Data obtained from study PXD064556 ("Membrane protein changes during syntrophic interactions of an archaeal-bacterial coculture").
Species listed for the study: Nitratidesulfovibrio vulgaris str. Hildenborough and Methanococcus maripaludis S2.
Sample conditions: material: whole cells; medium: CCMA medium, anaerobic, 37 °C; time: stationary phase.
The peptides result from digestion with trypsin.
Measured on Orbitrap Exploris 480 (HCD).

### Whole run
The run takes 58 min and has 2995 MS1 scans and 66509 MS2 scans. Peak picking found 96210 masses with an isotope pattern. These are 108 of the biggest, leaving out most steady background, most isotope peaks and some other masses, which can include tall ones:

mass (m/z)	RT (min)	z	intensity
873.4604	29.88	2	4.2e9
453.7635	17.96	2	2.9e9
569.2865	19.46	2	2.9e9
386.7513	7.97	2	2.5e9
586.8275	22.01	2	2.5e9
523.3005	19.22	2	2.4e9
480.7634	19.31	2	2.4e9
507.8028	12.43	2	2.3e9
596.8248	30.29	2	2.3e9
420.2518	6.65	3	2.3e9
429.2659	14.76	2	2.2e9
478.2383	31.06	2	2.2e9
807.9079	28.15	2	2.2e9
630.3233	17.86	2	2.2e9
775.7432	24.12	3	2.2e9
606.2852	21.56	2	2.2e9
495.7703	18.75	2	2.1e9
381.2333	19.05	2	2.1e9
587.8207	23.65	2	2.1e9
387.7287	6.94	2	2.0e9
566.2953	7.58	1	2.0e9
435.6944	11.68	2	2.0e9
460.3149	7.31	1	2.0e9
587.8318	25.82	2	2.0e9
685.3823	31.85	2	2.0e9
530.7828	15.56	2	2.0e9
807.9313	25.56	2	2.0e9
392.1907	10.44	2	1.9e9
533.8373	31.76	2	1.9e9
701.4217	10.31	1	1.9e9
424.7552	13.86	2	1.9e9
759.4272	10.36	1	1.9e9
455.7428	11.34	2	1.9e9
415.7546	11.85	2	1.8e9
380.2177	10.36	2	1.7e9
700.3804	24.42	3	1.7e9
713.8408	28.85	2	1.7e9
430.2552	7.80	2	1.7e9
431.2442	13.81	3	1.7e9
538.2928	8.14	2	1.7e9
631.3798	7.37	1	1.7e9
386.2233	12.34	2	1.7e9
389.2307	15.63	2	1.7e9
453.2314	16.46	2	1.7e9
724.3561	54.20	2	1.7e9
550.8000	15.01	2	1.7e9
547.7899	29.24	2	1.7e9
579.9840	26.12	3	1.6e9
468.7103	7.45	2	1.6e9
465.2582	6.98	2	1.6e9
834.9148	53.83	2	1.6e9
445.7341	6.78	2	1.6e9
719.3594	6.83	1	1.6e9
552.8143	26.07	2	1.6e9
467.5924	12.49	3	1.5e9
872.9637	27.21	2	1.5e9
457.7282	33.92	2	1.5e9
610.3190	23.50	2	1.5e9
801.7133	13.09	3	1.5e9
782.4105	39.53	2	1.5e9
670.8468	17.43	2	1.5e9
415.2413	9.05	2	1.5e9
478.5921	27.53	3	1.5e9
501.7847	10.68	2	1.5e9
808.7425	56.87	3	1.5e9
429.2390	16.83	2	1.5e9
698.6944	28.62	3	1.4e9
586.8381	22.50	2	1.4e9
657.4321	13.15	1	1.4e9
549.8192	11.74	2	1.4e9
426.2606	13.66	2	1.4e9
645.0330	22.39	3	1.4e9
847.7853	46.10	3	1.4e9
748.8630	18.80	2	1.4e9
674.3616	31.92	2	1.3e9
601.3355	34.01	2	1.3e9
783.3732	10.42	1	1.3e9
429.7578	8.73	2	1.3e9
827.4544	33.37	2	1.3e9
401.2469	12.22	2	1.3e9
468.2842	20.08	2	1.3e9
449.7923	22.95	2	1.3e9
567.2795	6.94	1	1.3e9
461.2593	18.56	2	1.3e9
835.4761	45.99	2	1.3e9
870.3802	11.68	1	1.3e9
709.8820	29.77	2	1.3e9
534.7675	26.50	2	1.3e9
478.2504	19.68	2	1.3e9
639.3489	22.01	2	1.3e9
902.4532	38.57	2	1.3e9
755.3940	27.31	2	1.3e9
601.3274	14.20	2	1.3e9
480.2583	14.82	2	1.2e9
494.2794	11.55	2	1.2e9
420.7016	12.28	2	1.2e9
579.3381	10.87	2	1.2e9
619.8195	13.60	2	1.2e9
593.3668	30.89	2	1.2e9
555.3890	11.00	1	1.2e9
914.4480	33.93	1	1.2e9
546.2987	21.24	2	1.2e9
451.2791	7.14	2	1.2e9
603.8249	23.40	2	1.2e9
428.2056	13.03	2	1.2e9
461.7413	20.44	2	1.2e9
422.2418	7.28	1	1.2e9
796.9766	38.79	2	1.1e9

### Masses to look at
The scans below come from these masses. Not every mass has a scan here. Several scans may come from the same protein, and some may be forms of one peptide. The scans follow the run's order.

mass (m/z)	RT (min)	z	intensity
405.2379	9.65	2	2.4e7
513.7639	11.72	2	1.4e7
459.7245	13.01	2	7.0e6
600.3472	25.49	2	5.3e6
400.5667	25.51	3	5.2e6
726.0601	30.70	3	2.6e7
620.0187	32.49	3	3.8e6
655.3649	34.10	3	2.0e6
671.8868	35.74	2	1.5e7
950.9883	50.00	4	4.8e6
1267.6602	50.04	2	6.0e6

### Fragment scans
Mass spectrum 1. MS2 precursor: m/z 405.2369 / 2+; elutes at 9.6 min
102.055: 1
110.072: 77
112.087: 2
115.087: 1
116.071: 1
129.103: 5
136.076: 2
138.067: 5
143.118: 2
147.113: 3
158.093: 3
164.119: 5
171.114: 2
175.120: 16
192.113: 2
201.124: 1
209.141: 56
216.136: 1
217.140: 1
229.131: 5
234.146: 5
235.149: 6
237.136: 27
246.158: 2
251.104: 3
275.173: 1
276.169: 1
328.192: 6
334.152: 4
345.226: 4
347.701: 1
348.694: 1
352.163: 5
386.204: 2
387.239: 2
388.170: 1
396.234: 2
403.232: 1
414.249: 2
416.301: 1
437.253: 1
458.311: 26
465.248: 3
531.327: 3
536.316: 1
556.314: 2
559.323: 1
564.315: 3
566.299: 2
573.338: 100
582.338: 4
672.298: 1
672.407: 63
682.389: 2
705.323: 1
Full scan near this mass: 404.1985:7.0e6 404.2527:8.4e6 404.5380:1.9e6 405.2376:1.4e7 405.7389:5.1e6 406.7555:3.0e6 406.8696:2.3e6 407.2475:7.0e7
Sequences that fit:
  HVDIVAR 0.99
Protein: Amidohydrolase family protein (DVU_2820, Q727N5, Nitratidesulfovibrio vulgaris)
Ions assigned: 573.338 [y5], 110.072 [imm H], 672.407 [y6], 209.141 [a2], 237.136 [b2], 458.311 [y4], 175.120 [y1], 229.131 [y2-NH3], 352.163 [b3], 334.152 [b3-H2O], 345.226 [y3], 564.315 [b5], 465.248 [b4], 158.093 [y1-NH3], 246.158 [y2], 556.314 [y5-NH3], 396.234 [precursor-H2O++], 143.118 [internal-VA-CO], 112.087 [imm R-NH3], 171.114 [internal-VA], 437.253 [a4]

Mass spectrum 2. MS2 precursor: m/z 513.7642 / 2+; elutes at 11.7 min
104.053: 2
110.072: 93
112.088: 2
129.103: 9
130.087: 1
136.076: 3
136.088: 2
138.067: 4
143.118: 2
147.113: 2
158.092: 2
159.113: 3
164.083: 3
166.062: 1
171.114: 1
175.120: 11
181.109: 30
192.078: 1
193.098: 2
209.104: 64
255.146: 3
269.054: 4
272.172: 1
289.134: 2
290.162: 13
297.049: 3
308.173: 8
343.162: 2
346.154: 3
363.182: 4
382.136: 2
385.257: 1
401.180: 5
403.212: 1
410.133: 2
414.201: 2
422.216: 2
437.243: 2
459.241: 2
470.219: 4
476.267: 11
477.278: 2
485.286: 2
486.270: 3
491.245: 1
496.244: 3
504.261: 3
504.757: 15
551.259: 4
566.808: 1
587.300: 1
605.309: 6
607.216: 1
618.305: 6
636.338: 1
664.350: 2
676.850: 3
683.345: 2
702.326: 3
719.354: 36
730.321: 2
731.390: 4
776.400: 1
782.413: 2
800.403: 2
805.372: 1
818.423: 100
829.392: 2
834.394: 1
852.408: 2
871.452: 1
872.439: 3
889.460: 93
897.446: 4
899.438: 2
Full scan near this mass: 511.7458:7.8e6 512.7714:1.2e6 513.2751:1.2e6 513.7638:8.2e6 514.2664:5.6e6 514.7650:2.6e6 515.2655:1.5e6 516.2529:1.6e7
Sequences that fit:
  HAVNELGMR 0.99
Protein: Amidohydrolase family protein (DVU_2820, Q727N5, Nitratidesulfovibrio vulgaris)
Ions assigned: 818.423 [y7], 110.072 [imm H], 889.460 [y8], 209.104 [b2], 719.354 [y6], 181.109 [a2], 504.757 [precursor-H2O++], 290.162 [b3-H2O], 175.120 [y1], 476.267 [y4], 308.173 [b3], 605.309 [y5], 363.182 [y3], 551.259 [b5], 346.154 [y3-NH3], 702.326 [y6-NH3], 872.439 [y8-NH3], 422.216 [b4], 158.092 [y1-NH3], 104.053 [imm M], 143.118 [internal-AV-CO], 459.241 [y4-NH3], 664.350 [b6], 112.088 [imm R-NH3], 289.134 [y2-NH3], 414.201 [internal-AVNE], 852.408 [b8], 343.162 [internal-VNE], 871.452 [y8-H2O], 834.394 [b8-H2O], 171.114 [internal-AV], 587.300 [y5-H2O]

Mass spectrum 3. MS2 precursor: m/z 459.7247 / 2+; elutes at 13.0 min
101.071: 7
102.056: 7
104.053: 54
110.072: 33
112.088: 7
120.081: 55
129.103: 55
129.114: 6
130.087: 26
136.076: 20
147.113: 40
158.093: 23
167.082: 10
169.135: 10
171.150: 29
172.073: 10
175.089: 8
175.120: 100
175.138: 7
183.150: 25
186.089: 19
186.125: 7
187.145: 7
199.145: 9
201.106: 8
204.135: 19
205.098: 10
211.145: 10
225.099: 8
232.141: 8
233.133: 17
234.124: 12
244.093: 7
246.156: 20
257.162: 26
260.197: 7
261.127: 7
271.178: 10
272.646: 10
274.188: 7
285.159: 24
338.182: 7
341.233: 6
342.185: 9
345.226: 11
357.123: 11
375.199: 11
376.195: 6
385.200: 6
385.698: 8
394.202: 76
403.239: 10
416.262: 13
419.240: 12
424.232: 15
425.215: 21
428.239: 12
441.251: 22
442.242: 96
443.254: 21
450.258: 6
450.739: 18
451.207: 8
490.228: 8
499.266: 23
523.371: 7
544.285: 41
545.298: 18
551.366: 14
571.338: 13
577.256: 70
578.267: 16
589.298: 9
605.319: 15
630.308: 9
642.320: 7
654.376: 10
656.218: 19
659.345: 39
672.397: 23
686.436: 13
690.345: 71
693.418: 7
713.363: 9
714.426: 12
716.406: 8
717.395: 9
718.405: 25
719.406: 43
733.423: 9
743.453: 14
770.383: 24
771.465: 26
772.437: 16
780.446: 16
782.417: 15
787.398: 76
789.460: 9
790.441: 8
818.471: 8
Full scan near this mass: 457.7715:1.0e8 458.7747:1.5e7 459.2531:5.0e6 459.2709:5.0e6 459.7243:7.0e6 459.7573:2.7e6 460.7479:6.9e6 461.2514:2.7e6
Sequences that fit:
  MPLSDEAR 0.99
Protein: Amidohydrolase family protein (DVU_2820, Q727N5, Nitratidesulfovibrio vulgaris)
Ions assigned: 175.120 [y1], 394.202 [y7++], 787.398 [y7], 690.345 [y6], 577.256 [y5], 104.053 [imm M], 158.093 [y1-NH3], 246.156 [y2], 375.199 [y3], 342.185 [b3], 201.106 [a2], 490.228 [y4], 451.207 [precursor-NH3++], 102.056 [imm E], 112.088 [imm R-NH3], 385.200 [y7-H2O++], 129.114 [imm R]

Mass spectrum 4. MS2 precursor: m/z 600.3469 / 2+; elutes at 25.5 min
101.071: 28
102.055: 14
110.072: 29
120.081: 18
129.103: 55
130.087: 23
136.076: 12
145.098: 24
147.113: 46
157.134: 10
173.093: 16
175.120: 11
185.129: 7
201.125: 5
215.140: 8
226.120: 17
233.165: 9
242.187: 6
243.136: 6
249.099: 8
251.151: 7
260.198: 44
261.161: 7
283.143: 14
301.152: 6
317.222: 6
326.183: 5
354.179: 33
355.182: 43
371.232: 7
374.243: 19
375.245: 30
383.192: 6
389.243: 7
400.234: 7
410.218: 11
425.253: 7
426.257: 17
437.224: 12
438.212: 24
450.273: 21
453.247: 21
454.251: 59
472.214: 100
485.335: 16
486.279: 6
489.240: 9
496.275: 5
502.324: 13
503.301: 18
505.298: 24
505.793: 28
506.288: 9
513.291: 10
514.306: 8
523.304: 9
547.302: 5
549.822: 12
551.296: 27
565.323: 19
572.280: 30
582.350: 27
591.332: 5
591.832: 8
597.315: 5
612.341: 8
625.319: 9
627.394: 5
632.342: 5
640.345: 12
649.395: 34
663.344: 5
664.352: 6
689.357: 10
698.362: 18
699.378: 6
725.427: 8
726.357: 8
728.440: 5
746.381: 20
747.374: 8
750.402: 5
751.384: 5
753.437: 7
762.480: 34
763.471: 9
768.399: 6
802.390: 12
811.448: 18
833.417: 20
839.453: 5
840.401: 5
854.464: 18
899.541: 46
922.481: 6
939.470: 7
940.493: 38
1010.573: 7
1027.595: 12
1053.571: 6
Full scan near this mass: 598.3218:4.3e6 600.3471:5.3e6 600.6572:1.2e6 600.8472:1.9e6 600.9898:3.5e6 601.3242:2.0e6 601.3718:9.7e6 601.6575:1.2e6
Sequences that fit:
  TAQHIFLELK 0.99
Protein: Holliday junction branch migration complex subunit RuvA (ruvA, Q729U3, Nitratidesulfovibrio vulgaris)
Ions assigned: 129.103 [y1-H2O], 147.113 [y1], 899.541 [y7], 260.198 [y2], 940.493 [b8], 649.395 [y5], 762.480 [y6], 110.072 [imm H], 101.071 [imm Q], 505.793 [y8-NH3++], 551.296 [b5], 145.098 [a2], 438.212 [b4], 505.298 [y8-H2O++], 130.087 [y1-NH3], 450.273 [y7++], 374.243 [internal-IFL], 811.448 [b7], 698.362 [b6], 120.081 [imm F], 173.093 [b2], 283.143 [b3-H2O], 102.055 [imm E], 502.324 [y4], 549.822 [y9++], 1027.595 [y8], 410.218 [a4], 523.304 [a5], 591.832 [precursor-NH3++], 514.306 [y8++], 371.232 [y3-H2O], 389.243 [y3], 1010.573 [y8-NH3], 242.187 [y2-H2O], 1053.571 [b9], 922.481 [b8-H2O], 301.152 [b3]

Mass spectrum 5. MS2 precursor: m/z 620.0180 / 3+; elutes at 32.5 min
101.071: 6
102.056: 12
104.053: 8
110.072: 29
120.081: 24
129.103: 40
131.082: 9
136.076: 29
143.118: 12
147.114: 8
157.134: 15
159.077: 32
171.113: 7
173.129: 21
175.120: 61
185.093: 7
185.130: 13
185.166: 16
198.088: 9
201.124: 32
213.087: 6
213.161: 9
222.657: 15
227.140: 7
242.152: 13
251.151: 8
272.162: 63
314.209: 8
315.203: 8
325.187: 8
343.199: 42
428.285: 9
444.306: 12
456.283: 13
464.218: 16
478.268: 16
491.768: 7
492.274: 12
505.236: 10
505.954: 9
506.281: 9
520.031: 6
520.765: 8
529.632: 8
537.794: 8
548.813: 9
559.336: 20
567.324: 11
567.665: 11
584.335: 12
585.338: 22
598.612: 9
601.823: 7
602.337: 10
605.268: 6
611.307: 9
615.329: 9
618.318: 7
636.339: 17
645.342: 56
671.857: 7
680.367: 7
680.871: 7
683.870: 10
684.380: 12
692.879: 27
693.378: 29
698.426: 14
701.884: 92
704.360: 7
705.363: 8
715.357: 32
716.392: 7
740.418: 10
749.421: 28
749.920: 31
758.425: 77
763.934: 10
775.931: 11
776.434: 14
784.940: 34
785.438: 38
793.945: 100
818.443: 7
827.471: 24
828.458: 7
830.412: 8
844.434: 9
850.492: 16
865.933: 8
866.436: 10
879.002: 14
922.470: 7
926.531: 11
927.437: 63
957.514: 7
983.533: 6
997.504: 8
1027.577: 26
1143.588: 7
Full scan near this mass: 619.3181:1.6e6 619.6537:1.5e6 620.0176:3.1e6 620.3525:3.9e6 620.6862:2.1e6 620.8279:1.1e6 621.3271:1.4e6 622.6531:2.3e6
Sequences that fit:
  TGLAILSQFRPDDLRR 0.99
Protein: Holliday junction branch migration complex subunit RuvA (ruvA, Q729U3, Nitratidesulfovibrio vulgaris)
Ions assigned: 793.945 [y13++], 701.884 [y11++], 758.425 [y12++], 272.162 [b3], 175.120 [y1], 645.342 [y10++], 343.199 [b4], 785.438 [y13-NH3++], 784.940 [y13-H2O++], 201.124 [internal-LS], 159.077 [b2], 749.920 [y12-NH3++], 693.378 [y11-H2O++ 13C], 749.421 [y12-H2O++], 692.879 [y11-H2O++], 120.081 [imm F], 173.129 [internal-LS-CO], 559.336 [y4], 636.339 [y10-H2O++], 850.492 [y14++], 222.657 [y3++], 157.134 [internal-LA-CO], 879.002 [y15++], 185.130 [internal-LA], 242.152 [internal-GLA], 456.283 [b5], 143.118 [internal-GL-CO], 584.335 [b11-NH3++], 444.306 [y3], 567.324 [y14+++], 131.082 [a2], 428.285 [a5], 325.187 [b4-H2O], 537.794 [y8++], 314.209 [internal-ILS], 315.203 [a4], 529.632 [y13+++], 601.823 [y9++], 185.093 [internal-PD-CO], 171.113 [internal-GL], 101.071 [imm Q], 213.087 [internal-PD]

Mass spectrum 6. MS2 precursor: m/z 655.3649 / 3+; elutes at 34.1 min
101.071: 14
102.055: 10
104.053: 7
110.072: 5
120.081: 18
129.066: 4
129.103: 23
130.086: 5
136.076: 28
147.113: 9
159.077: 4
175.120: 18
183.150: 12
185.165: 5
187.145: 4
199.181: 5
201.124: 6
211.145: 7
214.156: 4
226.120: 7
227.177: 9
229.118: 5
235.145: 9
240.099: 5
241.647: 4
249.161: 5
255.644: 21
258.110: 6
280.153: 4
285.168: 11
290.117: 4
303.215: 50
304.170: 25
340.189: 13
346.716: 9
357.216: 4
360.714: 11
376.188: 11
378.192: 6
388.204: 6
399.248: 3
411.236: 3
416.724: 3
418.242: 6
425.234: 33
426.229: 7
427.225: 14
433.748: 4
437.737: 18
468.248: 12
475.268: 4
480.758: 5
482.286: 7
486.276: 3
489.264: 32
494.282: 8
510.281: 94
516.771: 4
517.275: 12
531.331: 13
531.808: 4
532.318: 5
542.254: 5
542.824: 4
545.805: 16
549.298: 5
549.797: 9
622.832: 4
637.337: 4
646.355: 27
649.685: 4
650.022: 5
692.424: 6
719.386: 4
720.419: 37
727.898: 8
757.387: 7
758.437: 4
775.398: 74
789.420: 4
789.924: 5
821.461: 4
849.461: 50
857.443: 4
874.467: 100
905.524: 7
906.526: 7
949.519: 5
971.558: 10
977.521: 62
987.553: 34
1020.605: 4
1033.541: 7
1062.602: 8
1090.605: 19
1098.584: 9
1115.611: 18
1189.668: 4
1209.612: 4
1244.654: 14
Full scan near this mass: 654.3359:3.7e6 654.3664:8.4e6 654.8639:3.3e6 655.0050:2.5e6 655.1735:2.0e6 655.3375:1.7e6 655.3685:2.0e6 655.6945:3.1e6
Sequences that fit:
  RQPQPLEQIVEDLDKR 0.99
Protein: Amidohydrolase family protein (DVU_2820, Q727N5, Nitratidesulfovibrio vulgaris)
Ions assigned: 874.467 [y7], 510.281 [b4], 775.398 [y6], 977.521 [b8], 303.215 [y2], 849.461 [b7], 720.419 [b6], 987.553 [y8], 425.234 [b7++], 489.264 [b8++], 646.355 [y5], 304.170 [b5++], 255.644 [b4++], 1090.605 [b9], 437.737 [y7++], 1115.611 [y9], 175.120 [y1], 545.805 [b9++], 1244.654 [y10], 101.071 [imm Q], 531.331 [y4], 340.189 [internal-PLE], 183.150 [internal-PL-CO], 468.248 [internal-QPLE], 360.714 [b6++], 285.168 [b2], 102.055 [imm E], 1098.584 [y9-NH3], 549.797 [y9-NH3++], 494.282 [y8++], 727.898 [y12++], 211.145 [internal-PL], 482.286 [a4], 226.120 [internal-QP], 757.387 [y6-H2O], 692.424 [a6], 388.204 [y6++], 418.242 [y3], 258.110 [internal-EQ], 201.124 [internal-VE-CO], 650.022 [precursor-NH3+++ 13C], 229.118 [internal-VE], 240.099 [internal-EQ-H2O], 549.298 [y9-H2O++], 821.461 [a7], 622.832 [y10++], 1189.668 [b10], 857.443 [y7-NH3], 649.685 [precursor-NH3+++], 357.216 [internal-LDK], 719.386 [y12-NH3++], 416.724 [b7-NH3++]

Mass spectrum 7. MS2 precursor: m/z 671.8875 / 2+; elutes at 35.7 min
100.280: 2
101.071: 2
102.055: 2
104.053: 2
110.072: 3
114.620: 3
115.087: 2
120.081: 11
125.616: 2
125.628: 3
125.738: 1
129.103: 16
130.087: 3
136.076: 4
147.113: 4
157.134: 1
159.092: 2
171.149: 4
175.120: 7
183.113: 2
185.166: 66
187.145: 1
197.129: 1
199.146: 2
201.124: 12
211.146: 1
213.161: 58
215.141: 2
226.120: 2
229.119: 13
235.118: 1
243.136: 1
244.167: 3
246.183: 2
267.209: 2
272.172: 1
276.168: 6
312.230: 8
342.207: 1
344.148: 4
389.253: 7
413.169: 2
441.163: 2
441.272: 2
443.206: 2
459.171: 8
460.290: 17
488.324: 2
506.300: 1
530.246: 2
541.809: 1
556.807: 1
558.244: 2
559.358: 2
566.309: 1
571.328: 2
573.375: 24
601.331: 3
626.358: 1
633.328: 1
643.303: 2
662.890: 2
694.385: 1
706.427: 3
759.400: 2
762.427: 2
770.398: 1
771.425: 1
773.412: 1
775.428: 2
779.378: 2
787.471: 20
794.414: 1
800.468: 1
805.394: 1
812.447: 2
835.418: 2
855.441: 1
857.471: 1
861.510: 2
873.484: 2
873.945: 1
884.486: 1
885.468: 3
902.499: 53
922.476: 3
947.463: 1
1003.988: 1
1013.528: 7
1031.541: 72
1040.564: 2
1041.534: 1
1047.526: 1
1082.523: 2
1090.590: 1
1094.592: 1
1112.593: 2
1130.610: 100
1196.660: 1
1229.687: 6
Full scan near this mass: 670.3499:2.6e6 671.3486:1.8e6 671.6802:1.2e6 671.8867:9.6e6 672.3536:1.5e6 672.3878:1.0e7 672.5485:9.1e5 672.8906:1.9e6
Sequences that fit:
  LVVEDDVLALTR 0.99
Protein: Holliday junction branch migration complex subunit RuvA (ruvA, Q729U3, Nitratidesulfovibrio vulgaris)
Ions assigned: 1130.610 [y10], 1031.541 [y9], 185.166 [a2], 213.161 [b2], 902.499 [y8], 573.375 [y5], 787.471 [y7], 460.290 [y4], 229.119 [internal-VE], 201.124 [internal-VE-CO], 312.230 [b3], 459.171 [internal-VEDD], 175.120 [y1], 1013.528 [y9-H2O], 389.253 [y3], 276.168 [y2], 1229.687 [y11], 344.148 [internal-VED], 171.149 [internal-VV-CO], 885.468 [y8-NH3], 102.055 [imm E], 199.146 [internal-VV], 1112.593 [y10-H2O], 441.272 [b4], 215.141 [internal-LT], 884.486 [y8-H2O], 187.145 [internal-LT-CO], 556.807 [y10-H2O++], 197.129 [internal-LT-H2O], 770.398 [b7]

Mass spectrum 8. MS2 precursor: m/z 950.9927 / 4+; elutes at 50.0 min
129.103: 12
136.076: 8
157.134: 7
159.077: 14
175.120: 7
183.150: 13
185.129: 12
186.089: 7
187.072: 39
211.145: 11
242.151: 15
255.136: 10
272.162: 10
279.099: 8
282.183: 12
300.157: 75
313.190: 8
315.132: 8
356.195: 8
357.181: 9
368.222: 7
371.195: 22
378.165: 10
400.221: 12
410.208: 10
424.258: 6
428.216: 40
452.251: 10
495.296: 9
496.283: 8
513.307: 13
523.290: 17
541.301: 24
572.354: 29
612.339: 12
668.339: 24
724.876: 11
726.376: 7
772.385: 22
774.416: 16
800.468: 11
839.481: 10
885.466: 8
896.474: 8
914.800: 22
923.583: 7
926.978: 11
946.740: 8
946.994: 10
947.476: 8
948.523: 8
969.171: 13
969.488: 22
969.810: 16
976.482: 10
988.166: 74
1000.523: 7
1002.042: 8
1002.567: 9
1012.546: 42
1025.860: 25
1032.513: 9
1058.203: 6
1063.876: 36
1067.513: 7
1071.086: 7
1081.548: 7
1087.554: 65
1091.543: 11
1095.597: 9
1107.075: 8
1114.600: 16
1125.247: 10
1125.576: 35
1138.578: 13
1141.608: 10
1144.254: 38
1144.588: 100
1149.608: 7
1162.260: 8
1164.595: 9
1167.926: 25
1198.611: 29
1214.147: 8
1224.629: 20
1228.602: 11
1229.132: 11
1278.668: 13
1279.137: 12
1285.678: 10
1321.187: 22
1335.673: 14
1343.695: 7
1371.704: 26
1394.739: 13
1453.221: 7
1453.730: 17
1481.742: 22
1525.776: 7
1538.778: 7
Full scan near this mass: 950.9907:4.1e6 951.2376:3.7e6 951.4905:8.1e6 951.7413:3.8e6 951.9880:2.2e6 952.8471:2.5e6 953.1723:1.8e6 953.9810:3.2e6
Sequences that fit:
  DALAGLANLGYGEEEASHVLKDVLHGEPDLDVGGALR 0.99
Protein: Holliday junction branch migration complex subunit RuvA (ruvA, Q729U3, Nitratidesulfovibrio vulgaris)
Ions assigned: 1144.588 [y33+++ 13C], 300.157 [b3], 988.166 [y28+++], 1087.554 [y31+++], 1012.546 [y10], 428.216 [b5], 187.072 [b2], 1144.254 [y33+++], 1063.876 [y30+++], 1125.576 [y32+++ 13C], 1198.611 [y12], 572.354 [y6], 1371.704 [y26++], 1167.926 [y34+++], 1025.860 [y29+++], 668.339 [y13++], 541.301 [b6], 371.195 [b4], 1481.742 [y28++], 914.800 [y26+++], 1224.629 [b24-H2O++], 523.290 [b6-H2O], 1453.730 [y27++ 13C], 774.416 [y15++], 242.151 [internal-LAG], 1335.673 [y13], 159.077 [a2], 1278.668 [y24++], 513.307 [a6], 185.129 [internal-AL], 612.339 [b7], 400.221 [a5], 1228.602 [b13-NH3], 800.468 [y8], 724.876 [y14++], 946.994 [precursor-NH3++++ 13C], 1125.247 [y32+++], 410.208 [b5-H2O], 272.162 [a3], 946.740 [precursor-NH3++++], 356.195 [internal-GLAN], 136.076 [imm Y], 1214.147 [y23++], 313.190 [internal-ALAG], 1149.608 [y22++], 726.376 [b8], 175.120 [y1], 1453.221 [y27++], 186.089 [internal-AN], 157.134 [internal-AL-CO]

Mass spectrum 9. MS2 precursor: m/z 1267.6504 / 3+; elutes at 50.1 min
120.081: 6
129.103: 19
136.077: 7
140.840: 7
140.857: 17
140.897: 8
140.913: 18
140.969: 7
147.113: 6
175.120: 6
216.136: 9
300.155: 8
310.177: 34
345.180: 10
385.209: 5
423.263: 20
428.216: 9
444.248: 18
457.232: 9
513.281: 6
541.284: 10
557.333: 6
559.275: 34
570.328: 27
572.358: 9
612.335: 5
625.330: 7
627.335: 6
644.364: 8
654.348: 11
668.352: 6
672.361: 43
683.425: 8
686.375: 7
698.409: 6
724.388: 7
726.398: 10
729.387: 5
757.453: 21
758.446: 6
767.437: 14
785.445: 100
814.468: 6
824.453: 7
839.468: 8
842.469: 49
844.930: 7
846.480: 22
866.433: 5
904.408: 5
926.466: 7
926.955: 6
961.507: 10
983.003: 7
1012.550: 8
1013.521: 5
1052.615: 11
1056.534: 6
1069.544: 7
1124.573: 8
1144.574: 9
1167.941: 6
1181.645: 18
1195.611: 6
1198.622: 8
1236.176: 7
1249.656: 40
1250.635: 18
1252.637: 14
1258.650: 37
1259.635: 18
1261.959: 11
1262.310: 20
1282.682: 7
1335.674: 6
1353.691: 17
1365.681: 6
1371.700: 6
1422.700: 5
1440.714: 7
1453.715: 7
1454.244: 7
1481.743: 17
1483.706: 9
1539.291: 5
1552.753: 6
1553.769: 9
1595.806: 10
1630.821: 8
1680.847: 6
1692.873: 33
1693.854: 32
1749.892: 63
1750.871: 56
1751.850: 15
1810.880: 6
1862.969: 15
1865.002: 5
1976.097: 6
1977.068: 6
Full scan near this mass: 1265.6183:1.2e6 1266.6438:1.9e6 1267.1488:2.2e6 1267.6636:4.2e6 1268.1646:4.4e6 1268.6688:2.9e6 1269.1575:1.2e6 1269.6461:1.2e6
Same neutral mass as scan 8, in a different charge state and at about the same time. The peaks in common include scan 8's y1, y6, y10, y12, y13, y26++, y28++ and y34+++.
Sequences that fit:
  DALAGLANLGYGEEEASHVLKDVLHGEPDLDVGGALR 0.90
Protein: Holliday junction branch migration complex subunit RuvA (ruvA, Q729U3, Nitratidesulfovibrio vulgaris)
Ions assigned: 1481.743 [y28++], 1261.959 [precursor-NH3+++], 572.358 [y6], 428.216 [b5], 1124.573 [y11-NH3], 300.155 [b3], 1012.550 [y10], 1198.622 [y12], 1630.821 [y31++], 839.468 [b9], 136.077 [imm Y], 1335.674 [y13], 175.120 [y1], 1371.700 [y26++], 1167.941 [y34+++], 612.335 [b7]
Looks chimeric with: SKEVDLLGPLETGAYDYLFIYK/2 at m/z 1267.66, with 147.113 [y1], 216.136 [b2], 310.177 [y2], 345.180 [b3], 423.263 [y3], 444.248 [b4], 559.275 [b5], 570.328 [y4], 672.361 [b6], 785.445 [b7], 842.469 [b8], 846.480 [y6], 961.507 [y7], 1181.645 [b11], 1195.611 [y9], 1252.637 [y10], 1595.806 [y13], 1692.873 [y14], 1749.892 [y15], 1862.969 [y16]

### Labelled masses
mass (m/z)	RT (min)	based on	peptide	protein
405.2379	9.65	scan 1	HVDIVAR	Amidohydrolase family protein (Q727N5)
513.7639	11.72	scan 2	HAVNELGMR	Amidohydrolase family protein (Q727N5)
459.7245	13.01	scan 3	MPLSDEAR	Amidohydrolase family protein (Q727N5)
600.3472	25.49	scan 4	TAQHIFLELK	ruvA
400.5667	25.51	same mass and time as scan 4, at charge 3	TAQHIFLELK	ruvA
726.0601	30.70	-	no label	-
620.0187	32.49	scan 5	TGLAILSQFRPDDLRR	ruvA
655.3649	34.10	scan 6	RQPQPLEQIVEDLDKR	Amidohydrolase family protein (Q727N5)
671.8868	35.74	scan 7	LVVEDDVLALTR	ruvA
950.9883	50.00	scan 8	DALAGLANLGYGEEEASHVLKDVLHGEPDLDVGGALR	ruvA
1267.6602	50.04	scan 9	DALAGLANLGYGEEEASHVLKDVLHGEPDLDVGGALR	ruvA

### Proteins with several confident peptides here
- Scans 1, 2, 3 and 6: 4 peptides of Amidohydrolase family protein (DVU_2820, Q727N5, Nitratidesulfovibrio vulgaris). These scans cover residues 37-52, 108-116, 170-176 and 255-262 of its 278 residues.
- Scans 4, 5, 7, 8 and 9: 4 peptides of Holliday junction branch migration complex subunit RuvA (ruvA, Q729U3, Nitratidesulfovibrio vulgaris). These scans cover residues 86-113, 121-130 and 156-192 of its 202 residues.